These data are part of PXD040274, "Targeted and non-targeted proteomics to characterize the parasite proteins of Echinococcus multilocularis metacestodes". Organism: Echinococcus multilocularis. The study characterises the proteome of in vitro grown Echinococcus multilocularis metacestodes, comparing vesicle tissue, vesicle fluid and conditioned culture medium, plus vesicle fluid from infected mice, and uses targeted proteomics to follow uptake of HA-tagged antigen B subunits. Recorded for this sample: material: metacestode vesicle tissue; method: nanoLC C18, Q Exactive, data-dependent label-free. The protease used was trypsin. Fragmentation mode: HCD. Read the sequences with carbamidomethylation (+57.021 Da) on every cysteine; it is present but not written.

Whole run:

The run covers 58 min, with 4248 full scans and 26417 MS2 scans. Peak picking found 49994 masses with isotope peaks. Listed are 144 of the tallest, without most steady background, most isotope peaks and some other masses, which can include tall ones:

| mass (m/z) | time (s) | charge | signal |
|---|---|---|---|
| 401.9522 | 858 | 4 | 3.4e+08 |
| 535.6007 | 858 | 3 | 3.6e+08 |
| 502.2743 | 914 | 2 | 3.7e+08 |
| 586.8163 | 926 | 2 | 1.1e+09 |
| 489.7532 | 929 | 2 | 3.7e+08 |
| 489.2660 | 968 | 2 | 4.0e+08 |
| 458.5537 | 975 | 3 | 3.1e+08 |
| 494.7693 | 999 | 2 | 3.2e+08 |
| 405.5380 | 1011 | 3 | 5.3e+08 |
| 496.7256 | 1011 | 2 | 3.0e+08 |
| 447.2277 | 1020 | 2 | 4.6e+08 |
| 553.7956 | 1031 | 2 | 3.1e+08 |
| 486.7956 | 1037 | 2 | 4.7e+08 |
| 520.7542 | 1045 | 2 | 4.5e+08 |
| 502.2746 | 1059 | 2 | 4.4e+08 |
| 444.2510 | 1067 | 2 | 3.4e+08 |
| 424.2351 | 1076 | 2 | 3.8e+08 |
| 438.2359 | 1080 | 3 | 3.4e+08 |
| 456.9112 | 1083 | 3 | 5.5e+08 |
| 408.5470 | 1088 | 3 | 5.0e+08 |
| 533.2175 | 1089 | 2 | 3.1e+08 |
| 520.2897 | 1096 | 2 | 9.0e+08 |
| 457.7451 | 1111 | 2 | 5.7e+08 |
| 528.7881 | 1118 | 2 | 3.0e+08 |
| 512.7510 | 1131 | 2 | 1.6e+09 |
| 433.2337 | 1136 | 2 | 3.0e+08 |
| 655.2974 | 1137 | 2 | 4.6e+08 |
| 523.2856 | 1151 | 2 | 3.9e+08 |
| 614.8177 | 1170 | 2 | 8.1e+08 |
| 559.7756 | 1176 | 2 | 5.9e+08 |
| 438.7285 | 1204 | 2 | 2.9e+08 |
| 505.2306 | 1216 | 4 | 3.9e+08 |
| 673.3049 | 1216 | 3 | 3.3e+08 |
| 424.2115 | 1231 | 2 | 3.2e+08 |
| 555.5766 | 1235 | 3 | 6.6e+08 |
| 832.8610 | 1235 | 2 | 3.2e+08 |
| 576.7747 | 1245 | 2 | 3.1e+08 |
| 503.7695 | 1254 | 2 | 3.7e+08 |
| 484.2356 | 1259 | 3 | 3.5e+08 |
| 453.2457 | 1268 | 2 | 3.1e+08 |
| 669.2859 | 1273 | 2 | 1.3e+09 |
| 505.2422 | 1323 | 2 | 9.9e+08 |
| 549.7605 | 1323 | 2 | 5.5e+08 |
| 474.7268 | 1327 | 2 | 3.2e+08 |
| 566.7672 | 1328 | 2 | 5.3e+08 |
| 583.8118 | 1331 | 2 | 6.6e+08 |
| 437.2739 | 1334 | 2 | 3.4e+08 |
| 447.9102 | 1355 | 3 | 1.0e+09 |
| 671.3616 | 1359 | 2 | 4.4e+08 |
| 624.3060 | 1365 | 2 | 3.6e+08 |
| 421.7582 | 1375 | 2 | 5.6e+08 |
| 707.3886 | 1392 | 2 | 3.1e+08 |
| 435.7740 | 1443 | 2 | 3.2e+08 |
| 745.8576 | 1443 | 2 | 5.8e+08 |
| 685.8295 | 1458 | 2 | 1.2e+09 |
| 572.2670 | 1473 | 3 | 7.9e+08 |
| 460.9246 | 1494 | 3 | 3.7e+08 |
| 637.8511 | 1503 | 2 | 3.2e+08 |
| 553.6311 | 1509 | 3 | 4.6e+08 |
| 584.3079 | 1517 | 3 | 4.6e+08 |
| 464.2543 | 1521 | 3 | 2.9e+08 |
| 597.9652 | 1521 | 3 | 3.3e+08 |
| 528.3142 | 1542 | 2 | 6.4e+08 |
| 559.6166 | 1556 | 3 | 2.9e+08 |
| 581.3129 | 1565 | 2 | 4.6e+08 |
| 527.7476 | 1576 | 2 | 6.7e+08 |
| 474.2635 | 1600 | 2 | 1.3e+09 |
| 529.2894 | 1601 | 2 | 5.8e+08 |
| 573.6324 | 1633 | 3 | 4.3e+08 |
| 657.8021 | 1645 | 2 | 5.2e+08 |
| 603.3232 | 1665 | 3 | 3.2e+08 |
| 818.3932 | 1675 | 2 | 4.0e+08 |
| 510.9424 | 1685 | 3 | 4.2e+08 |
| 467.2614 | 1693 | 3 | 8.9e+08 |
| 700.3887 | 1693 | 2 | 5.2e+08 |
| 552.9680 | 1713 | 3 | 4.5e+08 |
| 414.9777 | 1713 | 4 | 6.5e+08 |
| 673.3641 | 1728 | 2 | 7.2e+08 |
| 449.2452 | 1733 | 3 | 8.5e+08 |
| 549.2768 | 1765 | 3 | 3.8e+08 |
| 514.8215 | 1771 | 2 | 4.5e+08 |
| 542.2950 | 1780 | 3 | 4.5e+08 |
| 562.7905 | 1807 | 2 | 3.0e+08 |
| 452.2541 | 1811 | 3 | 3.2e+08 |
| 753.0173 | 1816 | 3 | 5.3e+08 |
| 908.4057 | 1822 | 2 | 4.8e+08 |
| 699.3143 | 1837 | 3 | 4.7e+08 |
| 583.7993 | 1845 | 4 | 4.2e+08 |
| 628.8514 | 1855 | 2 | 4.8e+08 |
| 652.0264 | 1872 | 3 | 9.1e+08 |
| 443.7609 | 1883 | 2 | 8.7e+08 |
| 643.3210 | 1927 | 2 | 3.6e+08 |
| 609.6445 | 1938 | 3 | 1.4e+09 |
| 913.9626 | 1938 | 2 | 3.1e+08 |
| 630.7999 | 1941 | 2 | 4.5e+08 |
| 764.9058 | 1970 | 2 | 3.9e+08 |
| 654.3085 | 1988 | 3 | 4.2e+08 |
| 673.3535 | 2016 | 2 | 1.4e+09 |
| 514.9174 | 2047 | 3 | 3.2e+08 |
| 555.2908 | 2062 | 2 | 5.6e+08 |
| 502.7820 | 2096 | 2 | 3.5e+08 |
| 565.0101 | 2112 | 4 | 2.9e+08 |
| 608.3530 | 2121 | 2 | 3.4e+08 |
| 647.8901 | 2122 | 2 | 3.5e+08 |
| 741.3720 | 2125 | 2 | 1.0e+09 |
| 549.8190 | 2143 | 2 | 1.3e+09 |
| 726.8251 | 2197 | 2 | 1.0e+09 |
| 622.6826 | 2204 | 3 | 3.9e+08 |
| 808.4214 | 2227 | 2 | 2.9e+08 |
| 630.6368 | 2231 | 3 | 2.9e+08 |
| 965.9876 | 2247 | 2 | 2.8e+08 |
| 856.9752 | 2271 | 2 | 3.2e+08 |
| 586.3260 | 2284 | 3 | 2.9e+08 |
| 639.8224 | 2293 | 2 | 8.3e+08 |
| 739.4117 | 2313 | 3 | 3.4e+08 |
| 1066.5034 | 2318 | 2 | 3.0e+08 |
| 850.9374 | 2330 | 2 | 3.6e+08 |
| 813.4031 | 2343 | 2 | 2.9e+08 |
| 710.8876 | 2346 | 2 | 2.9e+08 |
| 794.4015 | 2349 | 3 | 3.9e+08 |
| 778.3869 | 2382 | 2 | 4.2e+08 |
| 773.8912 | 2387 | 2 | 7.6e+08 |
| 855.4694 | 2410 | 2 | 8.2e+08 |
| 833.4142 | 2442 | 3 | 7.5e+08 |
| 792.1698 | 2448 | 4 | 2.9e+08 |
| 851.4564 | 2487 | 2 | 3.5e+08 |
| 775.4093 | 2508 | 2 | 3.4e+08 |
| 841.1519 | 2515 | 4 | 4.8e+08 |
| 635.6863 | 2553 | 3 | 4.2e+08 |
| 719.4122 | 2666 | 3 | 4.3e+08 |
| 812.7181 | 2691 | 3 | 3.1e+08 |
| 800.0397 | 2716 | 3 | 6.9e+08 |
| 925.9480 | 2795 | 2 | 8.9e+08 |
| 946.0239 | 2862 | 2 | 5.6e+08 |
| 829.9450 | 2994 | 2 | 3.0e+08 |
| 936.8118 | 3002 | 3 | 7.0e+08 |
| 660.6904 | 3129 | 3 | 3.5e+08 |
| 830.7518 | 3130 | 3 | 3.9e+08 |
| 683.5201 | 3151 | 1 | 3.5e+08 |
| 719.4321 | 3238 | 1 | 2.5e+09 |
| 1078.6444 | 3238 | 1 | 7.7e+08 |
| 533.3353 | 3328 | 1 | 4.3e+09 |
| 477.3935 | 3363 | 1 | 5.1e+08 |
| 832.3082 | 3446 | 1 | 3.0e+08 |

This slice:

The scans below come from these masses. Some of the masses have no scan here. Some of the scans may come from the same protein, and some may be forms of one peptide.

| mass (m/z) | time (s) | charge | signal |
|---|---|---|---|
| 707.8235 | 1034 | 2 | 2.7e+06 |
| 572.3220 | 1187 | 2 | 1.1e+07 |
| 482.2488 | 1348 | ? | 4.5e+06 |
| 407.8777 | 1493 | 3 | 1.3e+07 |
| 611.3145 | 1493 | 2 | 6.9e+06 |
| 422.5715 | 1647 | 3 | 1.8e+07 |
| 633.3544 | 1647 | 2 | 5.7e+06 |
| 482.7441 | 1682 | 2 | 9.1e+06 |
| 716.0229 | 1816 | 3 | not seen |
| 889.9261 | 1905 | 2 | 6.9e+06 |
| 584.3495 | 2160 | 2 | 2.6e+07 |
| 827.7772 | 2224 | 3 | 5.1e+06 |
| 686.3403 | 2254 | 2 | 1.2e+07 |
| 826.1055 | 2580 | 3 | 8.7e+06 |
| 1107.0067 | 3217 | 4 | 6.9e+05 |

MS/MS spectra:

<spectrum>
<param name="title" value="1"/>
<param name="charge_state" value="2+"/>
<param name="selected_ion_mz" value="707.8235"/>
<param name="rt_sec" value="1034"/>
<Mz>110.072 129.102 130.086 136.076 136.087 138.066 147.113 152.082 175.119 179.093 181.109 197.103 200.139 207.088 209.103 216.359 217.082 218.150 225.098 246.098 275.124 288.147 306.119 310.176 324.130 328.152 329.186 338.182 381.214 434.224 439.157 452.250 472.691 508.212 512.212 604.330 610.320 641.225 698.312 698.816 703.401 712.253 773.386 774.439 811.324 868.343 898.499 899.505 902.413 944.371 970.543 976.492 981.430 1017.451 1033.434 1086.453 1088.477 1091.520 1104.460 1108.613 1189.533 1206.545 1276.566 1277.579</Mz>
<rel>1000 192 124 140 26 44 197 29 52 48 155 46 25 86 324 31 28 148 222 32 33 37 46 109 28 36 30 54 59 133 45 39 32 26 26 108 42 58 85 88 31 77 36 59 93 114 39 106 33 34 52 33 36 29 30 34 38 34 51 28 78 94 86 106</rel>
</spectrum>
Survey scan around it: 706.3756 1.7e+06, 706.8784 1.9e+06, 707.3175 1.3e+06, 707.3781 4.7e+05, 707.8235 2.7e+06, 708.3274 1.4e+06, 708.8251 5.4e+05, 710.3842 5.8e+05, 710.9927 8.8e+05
Suggested sequence: HADDSDAVGISEAK, probability 0.99
From: Acidic leucine-rich nuclear phosphoprotein 32-related protein (ANP32) (EmuJ_001104800, A0A068YM90)
Fragment assignments: H immonium (110.072) | y1-H2O+ (129.102) | y1-NH3+ (130.086) | y1+ (147.113) | a2+ (181.109) | y2-H2O+ (200.139) | b2+ (209.103) | int SE (217.082) | y2+ (218.150) | b3-H2O+ (306.119) | b3+ (324.130) | y3-H2O+ (329.186) | y4+ (434.224) | b4+ (439.157) | y6+ (604.330) | parent-H2O++ (698.816) | y7+ (703.401) | b7+ (712.253) | y8+ (774.439) | b8+ (811.324) | b9+ (868.343) | y10+ (976.492) | b10+ (981.430) | y11+ (1091.520) | y12-NH3+ (1189.533) | y12+ (1206.545) | y13+ (1277.579)

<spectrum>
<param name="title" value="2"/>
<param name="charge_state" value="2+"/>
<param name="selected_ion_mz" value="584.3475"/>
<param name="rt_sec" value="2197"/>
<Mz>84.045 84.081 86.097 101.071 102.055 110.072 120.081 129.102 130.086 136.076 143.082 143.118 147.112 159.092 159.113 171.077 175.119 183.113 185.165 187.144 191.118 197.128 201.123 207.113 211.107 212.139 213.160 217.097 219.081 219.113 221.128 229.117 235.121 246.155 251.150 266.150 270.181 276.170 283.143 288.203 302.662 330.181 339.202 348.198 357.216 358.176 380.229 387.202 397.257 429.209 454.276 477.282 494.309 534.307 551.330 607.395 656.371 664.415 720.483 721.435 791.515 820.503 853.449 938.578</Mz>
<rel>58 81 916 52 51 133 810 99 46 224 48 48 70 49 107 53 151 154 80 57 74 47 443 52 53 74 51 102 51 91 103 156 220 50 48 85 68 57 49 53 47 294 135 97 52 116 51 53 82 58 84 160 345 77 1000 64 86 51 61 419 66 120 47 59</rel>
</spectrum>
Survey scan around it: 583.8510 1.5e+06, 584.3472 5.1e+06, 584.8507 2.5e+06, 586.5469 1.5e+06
Suggested sequence: EVFALLPHLK as its M+1 isotope, probability 0.90
From: Acidic leucine-rich nuclear phosphoprotein 32-related protein (ANP32) (EmuJ_001104800, A0A068YM90)
Fragment assignments: E-H2O immonium (84.045) | K-NH3 immonium (84.081) | L/I immonium (86.097) | a1+ (102.055) | H immonium (110.072) | F immonium (120.081) | y1-H2O+ (129.102) | y1-NH3+ (130.086) | y1+ (147.112) | int FA-CO (191.118) | a2+ (201.123) | b2-H2O+ (211.107) | int FA (219.113) | b2+ (229.117) | int PH (235.121) | int HL (251.150) | a3+ (348.198) | b3-H2O+ (358.176) | y3-NH3+ (380.229) | y3+ (397.257) | b4-H2O+ (429.209) | y4-NH3+ (477.282) | y4+ (494.309) | y5+ (607.395) | y6+ (720.483) | y7+ (791.515) | y8+ (938.578)

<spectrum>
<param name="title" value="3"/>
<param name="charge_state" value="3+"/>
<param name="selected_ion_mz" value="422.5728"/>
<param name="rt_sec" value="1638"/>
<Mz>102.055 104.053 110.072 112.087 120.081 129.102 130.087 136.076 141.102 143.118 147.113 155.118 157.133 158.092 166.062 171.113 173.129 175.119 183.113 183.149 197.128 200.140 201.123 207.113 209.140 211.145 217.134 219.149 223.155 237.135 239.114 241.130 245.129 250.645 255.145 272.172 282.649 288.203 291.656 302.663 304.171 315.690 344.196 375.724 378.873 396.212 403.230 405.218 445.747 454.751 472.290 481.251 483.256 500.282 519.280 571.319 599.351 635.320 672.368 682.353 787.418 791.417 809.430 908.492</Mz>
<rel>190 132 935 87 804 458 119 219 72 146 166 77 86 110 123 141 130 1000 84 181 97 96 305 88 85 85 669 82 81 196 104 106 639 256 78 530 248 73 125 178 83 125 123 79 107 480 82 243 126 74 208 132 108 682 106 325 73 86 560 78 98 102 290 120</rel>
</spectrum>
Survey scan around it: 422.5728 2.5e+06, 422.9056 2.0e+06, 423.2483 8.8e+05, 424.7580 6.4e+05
Suggested sequence: IPFVHTAPIDR, probability 0.99
From: serine--tRNA ligase (EmuJ_001197300, A0A068XUU2)
Fragment assignments: H immonium (110.072) | R-NH3 immonium (112.087) | F immonium (120.081) | y1-NH3+ (158.092) | y1+ (175.119) | a2+ (183.149) | int VH-CO (209.140) | b2+ (211.145) | int PF-CO (217.134) | int VH (237.135) | int HT (239.114) | int PF (245.129) | y4++ (250.645) | int PFV (344.196) | y7-H2O++ (396.212) | y3+ (403.230) | y7++ (405.218) | y8-H2O++ (445.747) | y8++ (454.751) | y4-NH3+ (483.256) | y4+ (500.282) | y9-H2O++ (519.280) | y5+ (571.319) | y6+ (672.368) | y7-H2O+ (791.417) | y7+ (809.430) | y8+ (908.492)

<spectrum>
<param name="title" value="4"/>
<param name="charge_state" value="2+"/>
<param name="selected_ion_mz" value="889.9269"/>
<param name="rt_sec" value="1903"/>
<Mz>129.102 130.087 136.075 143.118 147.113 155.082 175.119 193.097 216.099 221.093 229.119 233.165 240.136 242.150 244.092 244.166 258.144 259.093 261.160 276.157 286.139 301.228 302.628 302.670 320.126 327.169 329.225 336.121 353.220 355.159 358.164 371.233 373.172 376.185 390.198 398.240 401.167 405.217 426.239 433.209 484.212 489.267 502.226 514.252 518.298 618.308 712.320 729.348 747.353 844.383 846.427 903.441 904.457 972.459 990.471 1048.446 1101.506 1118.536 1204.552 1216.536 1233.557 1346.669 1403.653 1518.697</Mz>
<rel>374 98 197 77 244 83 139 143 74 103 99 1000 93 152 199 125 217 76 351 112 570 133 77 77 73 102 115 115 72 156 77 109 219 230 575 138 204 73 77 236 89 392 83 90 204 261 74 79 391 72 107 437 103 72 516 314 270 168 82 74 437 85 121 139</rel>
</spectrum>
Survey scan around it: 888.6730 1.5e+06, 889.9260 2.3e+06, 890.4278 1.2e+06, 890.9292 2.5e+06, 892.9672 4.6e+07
Suggested sequence: FLDGLDQSGVEEVNEK, probability 0.99
From: Acidic leucine-rich nuclear phosphoprotein 32-related protein (ANP32) (EmuJ_001104800, A0A068YM90)
Fragment assignments: y1-H2O+ (129.102) | y1-NH3+ (130.087) | y1+ (147.113) | int QS (216.099) | int LD (229.119) | a2+ (233.165) | int DQ (244.092) | y2-H2O+ (258.144) | int EE (259.093) | b2+ (261.160) | y2+ (276.157) | int LDG (286.139) | y3-NH3+ (373.172) | b3+ (376.185) | y3+ (390.198) | int DGLD (401.167) | b4+ (433.209) | y4+ (489.267) | y5+ (618.308) | y6-H2O+ (729.348) | y6+ (747.353) | y7+ (846.427) | y8+ (903.441) | y9-H2O+ (972.459) | y9+ (990.471) | y10-NH3+ (1101.506) | y10+ (1118.536) | y11-NH3+ (1216.536) | y11+ (1233.557) | y13+ (1403.653) | y14+ (1518.697)

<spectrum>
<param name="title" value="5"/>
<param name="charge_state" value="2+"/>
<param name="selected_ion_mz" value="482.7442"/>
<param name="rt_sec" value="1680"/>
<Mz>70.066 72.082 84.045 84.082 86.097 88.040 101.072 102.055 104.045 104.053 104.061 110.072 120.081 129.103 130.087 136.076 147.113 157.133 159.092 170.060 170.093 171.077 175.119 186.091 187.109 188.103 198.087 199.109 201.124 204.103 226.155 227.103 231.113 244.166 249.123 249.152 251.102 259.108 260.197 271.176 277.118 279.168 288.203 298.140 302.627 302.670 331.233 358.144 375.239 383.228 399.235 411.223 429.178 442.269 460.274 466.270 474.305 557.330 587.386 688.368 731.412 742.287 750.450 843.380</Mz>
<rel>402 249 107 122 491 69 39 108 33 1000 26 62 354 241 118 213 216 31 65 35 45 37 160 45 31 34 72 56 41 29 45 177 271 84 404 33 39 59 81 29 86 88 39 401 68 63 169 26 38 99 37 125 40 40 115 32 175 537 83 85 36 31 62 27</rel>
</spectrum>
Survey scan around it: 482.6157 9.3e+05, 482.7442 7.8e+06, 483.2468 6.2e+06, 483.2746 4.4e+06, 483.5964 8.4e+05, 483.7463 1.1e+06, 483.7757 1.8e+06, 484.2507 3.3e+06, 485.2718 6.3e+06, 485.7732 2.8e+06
Suggested sequence: EFMPEALK, probability 0.99
From: serine--tRNA ligase (EmuJ_001197300, A0A068XUU2)
Fragment assignments: P immonium (70.066) | E-H2O immonium (84.045) | K-NH3 immonium (84.082) | L/I immonium (86.097) | a1+ (102.055) | M immonium (104.053) | F immonium (120.081) | y1-H2O+ (129.103) | y1-NH3+ (130.087) | y1+ (147.113) | int PE-CO (199.109) | int PE (227.103) | a2+ (249.123) | b2-H2O+ (259.108) | y2+ (260.197) | b2+ (277.118) | y5++ (279.168) | int PEA (298.140) | y3+ (331.233) | int MPE (358.144) | int PEAL (411.223) | int MPEA (429.178) | y4-H2O+ (442.269) | y4+ (460.274) | y5+ (557.330) | y6+ (688.368)

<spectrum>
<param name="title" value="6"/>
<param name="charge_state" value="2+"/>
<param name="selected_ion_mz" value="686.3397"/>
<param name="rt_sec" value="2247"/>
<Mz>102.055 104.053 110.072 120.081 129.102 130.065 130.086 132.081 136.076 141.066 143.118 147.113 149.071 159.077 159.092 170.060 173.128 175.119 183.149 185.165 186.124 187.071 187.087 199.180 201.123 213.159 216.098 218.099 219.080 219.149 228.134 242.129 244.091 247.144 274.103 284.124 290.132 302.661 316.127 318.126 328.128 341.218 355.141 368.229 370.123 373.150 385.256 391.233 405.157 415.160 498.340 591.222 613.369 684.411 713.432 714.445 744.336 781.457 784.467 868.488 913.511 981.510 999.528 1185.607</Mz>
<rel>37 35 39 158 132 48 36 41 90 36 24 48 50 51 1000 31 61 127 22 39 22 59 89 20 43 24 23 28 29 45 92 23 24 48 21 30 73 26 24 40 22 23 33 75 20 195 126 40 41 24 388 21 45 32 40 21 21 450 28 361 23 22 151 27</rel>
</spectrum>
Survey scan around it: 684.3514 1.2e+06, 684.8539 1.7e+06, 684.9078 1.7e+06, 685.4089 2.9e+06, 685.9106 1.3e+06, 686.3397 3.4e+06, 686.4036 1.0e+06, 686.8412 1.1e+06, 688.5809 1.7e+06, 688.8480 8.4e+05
Suggested sequence: GEWMSPADLPLR, probability 0.99
From: serine--tRNA ligase (EmuJ_001197300, A0A068XUU2)
Fragment assignments: E immonium (102.055) | M immonium (104.053) | a2+ (159.077) | W immonium (159.092) | y1+ (175.119) | b2+ (187.071) | int MS (219.080) | int PAD (284.124) | int WM-CO (290.132) | int EW (316.127) | int WM (318.126) | b3-H2O+ (355.141) | y3-NH3+ (368.229) | b3+ (373.150) | y3+ (385.256) | y7++ (391.233) | int WMS (405.157) | y4+ (498.340) | b5+ (591.222) | y5+ (613.369) | y7+ (781.457) | y8+ (868.488) | y9-H2O+ (981.510) | y9+ (999.528) | y10+ (1185.607)

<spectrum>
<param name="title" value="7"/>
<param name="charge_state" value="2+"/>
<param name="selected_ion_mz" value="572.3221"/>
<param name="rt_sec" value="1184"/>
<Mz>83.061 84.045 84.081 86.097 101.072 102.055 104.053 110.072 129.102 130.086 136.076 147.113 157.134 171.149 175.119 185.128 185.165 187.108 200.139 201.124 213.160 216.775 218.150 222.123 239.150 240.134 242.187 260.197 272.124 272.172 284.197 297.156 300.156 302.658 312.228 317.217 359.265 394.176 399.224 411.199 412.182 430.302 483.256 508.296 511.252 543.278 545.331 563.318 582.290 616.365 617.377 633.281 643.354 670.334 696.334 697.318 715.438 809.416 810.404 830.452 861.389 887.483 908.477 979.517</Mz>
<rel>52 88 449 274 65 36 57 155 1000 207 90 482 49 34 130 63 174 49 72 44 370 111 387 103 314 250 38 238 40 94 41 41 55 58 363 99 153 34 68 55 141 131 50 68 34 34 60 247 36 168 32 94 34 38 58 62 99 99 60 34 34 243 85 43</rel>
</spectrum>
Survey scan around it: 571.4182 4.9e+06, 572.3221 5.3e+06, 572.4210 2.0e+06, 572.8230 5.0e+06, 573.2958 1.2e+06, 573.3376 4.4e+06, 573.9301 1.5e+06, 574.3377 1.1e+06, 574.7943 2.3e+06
Suggested sequence: QKGDVADLVAK, probability 0.99
From: serine--tRNA ligase (EmuJ_001197300, A0A068XUU2)
Fragment assignments: Q-NH3 immonium (84.045) | K-NH3 immonium (84.081) | L/I immonium (86.097) | a1+ (101.072) | y1-H2O+ (129.102) | y1-NH3+ (130.086) | y1+ (147.113) | int LV-CO (185.165) | y2-H2O+ (200.139) | y2-NH3+ (201.124) | int LV (213.160) | y2+ (218.150) | b2-H2O+ (239.150) | b2-NH3+ (240.134) | int GDV (272.124) | int LVA (284.197) | b3-NH3+ (297.156) | b6++ (300.156) | y3+ (317.217) | int VADL (399.224) | b4-H2O+ (411.199) | b4-NH3+ (412.182) | y4+ (430.302) | y10++ (508.296) | b5-NH3+ (511.252) | y5+ (545.331) | parent-H2O++ (563.318) | b6-NH3+ (582.290) | y6+ (616.365) | b7-H2O+ (696.334) | b7-NH3+ (697.318) | y7+ (715.438) | b8-H2O+ (809.416) | b8-NH3+ (810.404) | y8+ (830.452) | y9+ (887.483) | b9-H2O+ (908.477) | b10-H2O+ (979.517)

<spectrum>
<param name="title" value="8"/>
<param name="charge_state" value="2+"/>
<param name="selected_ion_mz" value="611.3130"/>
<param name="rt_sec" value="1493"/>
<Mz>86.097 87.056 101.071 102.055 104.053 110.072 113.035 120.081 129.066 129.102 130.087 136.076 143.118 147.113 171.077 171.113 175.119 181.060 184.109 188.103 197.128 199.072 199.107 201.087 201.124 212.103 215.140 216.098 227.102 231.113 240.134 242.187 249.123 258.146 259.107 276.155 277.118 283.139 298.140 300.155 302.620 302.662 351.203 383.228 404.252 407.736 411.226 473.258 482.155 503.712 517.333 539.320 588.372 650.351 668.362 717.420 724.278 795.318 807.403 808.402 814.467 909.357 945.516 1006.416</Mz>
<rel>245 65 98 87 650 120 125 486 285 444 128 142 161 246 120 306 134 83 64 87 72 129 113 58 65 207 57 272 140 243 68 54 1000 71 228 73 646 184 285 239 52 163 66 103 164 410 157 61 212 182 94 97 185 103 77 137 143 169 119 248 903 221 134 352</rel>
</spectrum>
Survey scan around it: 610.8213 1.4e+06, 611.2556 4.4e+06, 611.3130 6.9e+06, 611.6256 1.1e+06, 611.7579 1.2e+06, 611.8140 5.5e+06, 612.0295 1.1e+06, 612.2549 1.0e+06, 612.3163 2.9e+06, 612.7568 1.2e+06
Relative to scan 5, the neutral mass is about 257.14 Da heavier. Recurring here: scan 5's b2+ and y1+. Moved by the same mass, divided by the ion's charge: scan 5's y2+ to 517.333 (y4+ here), y3+ to 588.372 (y5+ here), y4+ to 717.420 (y6+ here), y5+ to 814.467 (y7+ here), y5++ to 407.736 (y7++ here).
Suggested sequence: EFMPEALKEK, probability 0.99
From: serine--tRNA ligase (EmuJ_001197300, A0A068XUU2)
Fragment assignments: L/I immonium (86.097) | a1+ (102.055) | M immonium (104.053) | F immonium (120.081) | y1-H2O+ (129.102) | y1-NH3+ (130.087) | y1+ (147.113) | int PE-CO (199.107) | int EA (201.087) | int PE (227.102) | int LK (242.187) | a2+ (249.123) | y2-H2O+ (258.146) | b2-H2O+ (259.107) | y2+ (276.155) | b2+ (277.118) | int PEA (298.140) | y3+ (404.252) | y7++ (407.736) | int PEAL (411.226) | y8++ (473.258) | y4+ (517.333) | int PEALK (539.320) | y5+ (588.372) | int PEALKE (668.362) | y6+ (717.420) | y7+ (814.467) | y8+ (945.516)

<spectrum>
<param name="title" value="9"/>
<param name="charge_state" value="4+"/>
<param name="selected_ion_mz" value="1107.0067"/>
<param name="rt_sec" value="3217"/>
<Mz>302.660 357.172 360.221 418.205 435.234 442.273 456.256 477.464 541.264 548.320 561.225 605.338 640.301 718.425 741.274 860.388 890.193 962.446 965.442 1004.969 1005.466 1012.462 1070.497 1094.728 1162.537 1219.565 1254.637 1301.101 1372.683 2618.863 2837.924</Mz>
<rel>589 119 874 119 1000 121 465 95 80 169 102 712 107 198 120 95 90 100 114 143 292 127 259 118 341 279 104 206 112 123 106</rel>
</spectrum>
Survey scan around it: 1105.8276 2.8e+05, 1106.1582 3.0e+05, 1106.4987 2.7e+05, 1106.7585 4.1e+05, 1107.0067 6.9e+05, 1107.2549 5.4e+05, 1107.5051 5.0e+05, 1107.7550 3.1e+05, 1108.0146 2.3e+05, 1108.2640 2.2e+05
Suggested sequence: VEQFCITSPYDNASWEMFDEMISTAESFFEILGIPYR as its M+2 isotope, probability 0.60; else anything else, probability 0.40
From: serine--tRNA ligase (EmuJ_001197300, A0A068XUU2), if the peptide is right
Fragment assignments: b3+ (357.172) | y3-NH3+ (418.205) | y3+ (435.234) | y4+ (548.320) | y5+ (605.338) | y6+ (718.425) | b7-H2O+ (860.388) | b8+ (965.442)

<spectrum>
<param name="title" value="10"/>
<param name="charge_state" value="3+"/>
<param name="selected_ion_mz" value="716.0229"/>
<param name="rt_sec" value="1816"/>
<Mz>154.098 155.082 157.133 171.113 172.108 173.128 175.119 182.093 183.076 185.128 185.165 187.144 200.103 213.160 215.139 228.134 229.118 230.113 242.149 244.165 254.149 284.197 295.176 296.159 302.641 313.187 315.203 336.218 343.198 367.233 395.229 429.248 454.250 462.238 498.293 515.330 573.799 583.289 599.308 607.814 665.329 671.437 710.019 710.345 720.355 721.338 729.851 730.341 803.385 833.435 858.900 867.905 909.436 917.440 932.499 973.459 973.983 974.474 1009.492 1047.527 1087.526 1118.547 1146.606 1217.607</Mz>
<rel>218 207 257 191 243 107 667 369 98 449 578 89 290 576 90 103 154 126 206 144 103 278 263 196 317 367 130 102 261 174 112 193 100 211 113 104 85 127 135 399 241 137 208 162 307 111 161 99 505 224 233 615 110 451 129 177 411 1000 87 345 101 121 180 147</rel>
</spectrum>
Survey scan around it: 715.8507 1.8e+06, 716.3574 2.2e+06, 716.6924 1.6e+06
Suggested sequence: QALVEFEDQNDADRVIQR, probability 0.99
From: Heterolocus tagous nuclear ribonucleoprotein l (EmuJ_001057100, A0A068YHR4)
Fragment assignments: int AL-CO (157.133) | a2+ (172.108) | y1+ (175.119) | b2-H2O+ (182.093) | b2-NH3+ (183.076) | int AL (185.128) | int LV-CO (185.165) | b2+ (200.103) | int LV (213.160) | int VE (229.118) | int IQ (242.149) | int ALV (284.197) | b3-H2O+ (295.176) | b3-NH3+ (296.159) | b3+ (313.187) | y5++ (336.218) | b4-NH3+ (395.229) | y7++ (429.248) | y4+ (515.330) | y10-NH3++ (599.308) | y10++ (607.814) | y11++ (665.329) | y5+ (671.437) | parent-H2O+++ (710.019) | parent-NH3+++ (710.345) | y12-NH3++ (721.338) | y12++ (729.851) | y13++ (803.385) | y14-H2O++ (858.900) | y14++ (867.905) | y15++ (917.440) | y16++ (973.983) | y17++ (1009.492)

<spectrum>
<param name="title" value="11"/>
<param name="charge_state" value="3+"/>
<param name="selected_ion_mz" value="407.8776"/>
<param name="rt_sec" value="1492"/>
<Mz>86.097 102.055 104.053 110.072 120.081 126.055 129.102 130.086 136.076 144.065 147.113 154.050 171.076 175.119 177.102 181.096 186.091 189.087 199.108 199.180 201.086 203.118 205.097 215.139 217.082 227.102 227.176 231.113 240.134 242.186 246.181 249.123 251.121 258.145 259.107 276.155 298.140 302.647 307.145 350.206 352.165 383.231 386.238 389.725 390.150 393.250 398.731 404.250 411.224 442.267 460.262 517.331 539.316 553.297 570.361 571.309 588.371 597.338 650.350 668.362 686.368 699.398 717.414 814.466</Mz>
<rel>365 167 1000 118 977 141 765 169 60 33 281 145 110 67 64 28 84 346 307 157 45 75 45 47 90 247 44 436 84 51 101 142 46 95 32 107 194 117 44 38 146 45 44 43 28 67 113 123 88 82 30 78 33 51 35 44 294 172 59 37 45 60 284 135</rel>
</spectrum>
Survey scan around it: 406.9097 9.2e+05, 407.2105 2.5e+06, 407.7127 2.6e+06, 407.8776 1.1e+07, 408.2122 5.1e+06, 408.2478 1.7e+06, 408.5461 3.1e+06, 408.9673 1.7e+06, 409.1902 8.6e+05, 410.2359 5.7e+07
Same neutral mass as scan 8, in a different charge state and at about the same time. Recurring here: that scan's y1+, y2+, y3+, y4+, y5+, y6+ and y7+.
Suggested sequence: EFMPEALKEK, probability 0.99
From: serine--tRNA ligase (EmuJ_001197300, A0A068XUU2)
Fragment assignments: L/I immonium (86.097) | a1+ (102.055) | M immonium (104.053) | F immonium (120.081) | y1-H2O+ (129.102) | y1-NH3+ (130.086) | y1+ (147.113) | int PE-CO (199.108) | int EA (201.086) | int PE (227.102) | int LK (242.186) | a2+ (249.123) | y2-H2O+ (258.145) | b2-H2O+ (259.107) | y2+ (276.155) | int PEA (298.140) | y6-H2O++ (350.206) | y3-H2O+ (386.238) | b3-H2O+ (390.150) | y7-H2O++ (398.731) | y3+ (404.250) | int PEAL (411.224) | int EALK (442.267) | y4+ (517.331) | int PEALK (539.316) | y5-H2O+ (570.361) | y5+ (588.371) | int PEALKE (668.362) | y6-H2O+ (699.398) | y6+ (717.414) | y7+ (814.466)

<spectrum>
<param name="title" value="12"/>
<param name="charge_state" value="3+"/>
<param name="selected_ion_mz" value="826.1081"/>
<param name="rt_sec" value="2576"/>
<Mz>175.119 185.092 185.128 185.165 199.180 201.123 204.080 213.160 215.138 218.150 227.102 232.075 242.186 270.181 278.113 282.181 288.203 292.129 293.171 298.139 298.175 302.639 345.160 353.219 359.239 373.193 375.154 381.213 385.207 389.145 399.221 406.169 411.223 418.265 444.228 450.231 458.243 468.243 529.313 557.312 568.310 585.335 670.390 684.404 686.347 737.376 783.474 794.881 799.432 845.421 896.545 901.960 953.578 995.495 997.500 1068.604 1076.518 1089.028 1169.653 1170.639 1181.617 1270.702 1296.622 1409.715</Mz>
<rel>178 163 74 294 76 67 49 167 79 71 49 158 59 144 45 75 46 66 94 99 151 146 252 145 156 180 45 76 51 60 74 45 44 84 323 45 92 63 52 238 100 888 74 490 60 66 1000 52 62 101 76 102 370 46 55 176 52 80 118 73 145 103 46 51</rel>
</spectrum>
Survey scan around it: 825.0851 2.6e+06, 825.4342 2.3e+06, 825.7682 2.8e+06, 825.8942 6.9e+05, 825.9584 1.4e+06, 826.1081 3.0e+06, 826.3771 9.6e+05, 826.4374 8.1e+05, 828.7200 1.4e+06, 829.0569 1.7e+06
Suggested sequence: VICAILENYQTTDGIVVPEAIR as its M+2 isotope, probability 0.98
From: serine--tRNA ligase (EmuJ_001197300, A0A068XUU2)
Fragment assignments: y1+ (175.119) | int AI (185.128) | a2+ (185.165) | int CA-CO (204.080) | b2+ (213.160) | int PE (227.102) | int CA (232.075) | int GIV (270.181) | int NY (278.113) | y2+ (288.203) | int YQ (292.129) | y5++ (293.171) | int PEA (298.139) | int ICA (345.160) | y3+ (359.239) | b3+ (373.193) | int TTDG (375.154) | int DGIV (385.207) | int PEAI (411.223) | b4+ (444.228) | int ICAI (458.243) | a5+ (529.313) | b5+ (557.312) | y5-NH3+ (568.310) | y5+ (585.335) | b6+ (670.390) | y6+ (684.404) | y7+ (783.474) | b7+ (799.432) | y9+ (953.578) | y10+ (1068.604) | y11+ (1169.653) | y12+ (1270.702)

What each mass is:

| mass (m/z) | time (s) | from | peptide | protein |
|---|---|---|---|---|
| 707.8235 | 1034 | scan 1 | HADDSDAVGISEAK | Acidic leucine-rich nuclear phosphoprotein 32-related protein (ANP32) (A0A068YM90) |
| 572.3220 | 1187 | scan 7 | QKGDVADLVAK | serine--tRNA ligase (A0A068XUU2) |
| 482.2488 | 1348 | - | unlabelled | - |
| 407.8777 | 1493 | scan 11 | EFMPEALKEK | serine--tRNA ligase (A0A068XUU2) |
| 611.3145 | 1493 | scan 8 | EFMPEALKEK | serine--tRNA ligase (A0A068XUU2) |
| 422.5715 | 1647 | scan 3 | IPFVHTAPIDR | serine--tRNA ligase (A0A068XUU2) |
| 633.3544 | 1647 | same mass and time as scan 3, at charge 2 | IPFVHTAPIDR | serine--tRNA ligase (A0A068XUU2) |
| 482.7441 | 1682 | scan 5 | EFMPEALK | serine--tRNA ligase (A0A068XUU2) |
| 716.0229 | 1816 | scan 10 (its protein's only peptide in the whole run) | QALVEFEDQNDADRVIQR | Heterolocus tagous nuclear ribonucleoprotein l (A0A068YHR4) (rests on one peptide) |
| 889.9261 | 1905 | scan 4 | FLDGLDQSGVEEVNEK | Acidic leucine-rich nuclear phosphoprotein 32-related protein (ANP32) (A0A068YM90) |
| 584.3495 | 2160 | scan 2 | EVFALLPHLK as its M+1 isotope | Acidic leucine-rich nuclear phosphoprotein 32-related protein (ANP32) (A0A068YM90) |
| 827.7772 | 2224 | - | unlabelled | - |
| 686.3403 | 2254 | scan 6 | GEWMSPADLPLR | serine--tRNA ligase (A0A068XUU2) |
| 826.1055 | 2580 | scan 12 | VICAILENYQTTDGIVVPEAIR as its M+2 isotope | serine--tRNA ligase (A0A068XUU2) |
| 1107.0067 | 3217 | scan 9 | VEQFCITSPYDNASWEMFDEMISTAESFFEILGIPYR as its M+2 isotope (uncertain) | serine--tRNA ligase (A0A068XUU2), if the peptide is right |

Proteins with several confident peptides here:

- Scans 1, 2 and 4: 3 peptides of Acidic leucine-rich nuclear phosphoprotein 32-related protein (ANP32) (EmuJ_001104800, A0A068YM90). These scans cover residues 155-180 and 294-307 of its 314 residues.
- Scans 3, 5, 6, 7, 8, 11 and 12: 6 peptides of serine--tRNA ligase (EmuJ_001197300, A0A068XUU2). These scans cover residues 285-296 and 439-492 of its 569 residues. Scan 9 may belong here too.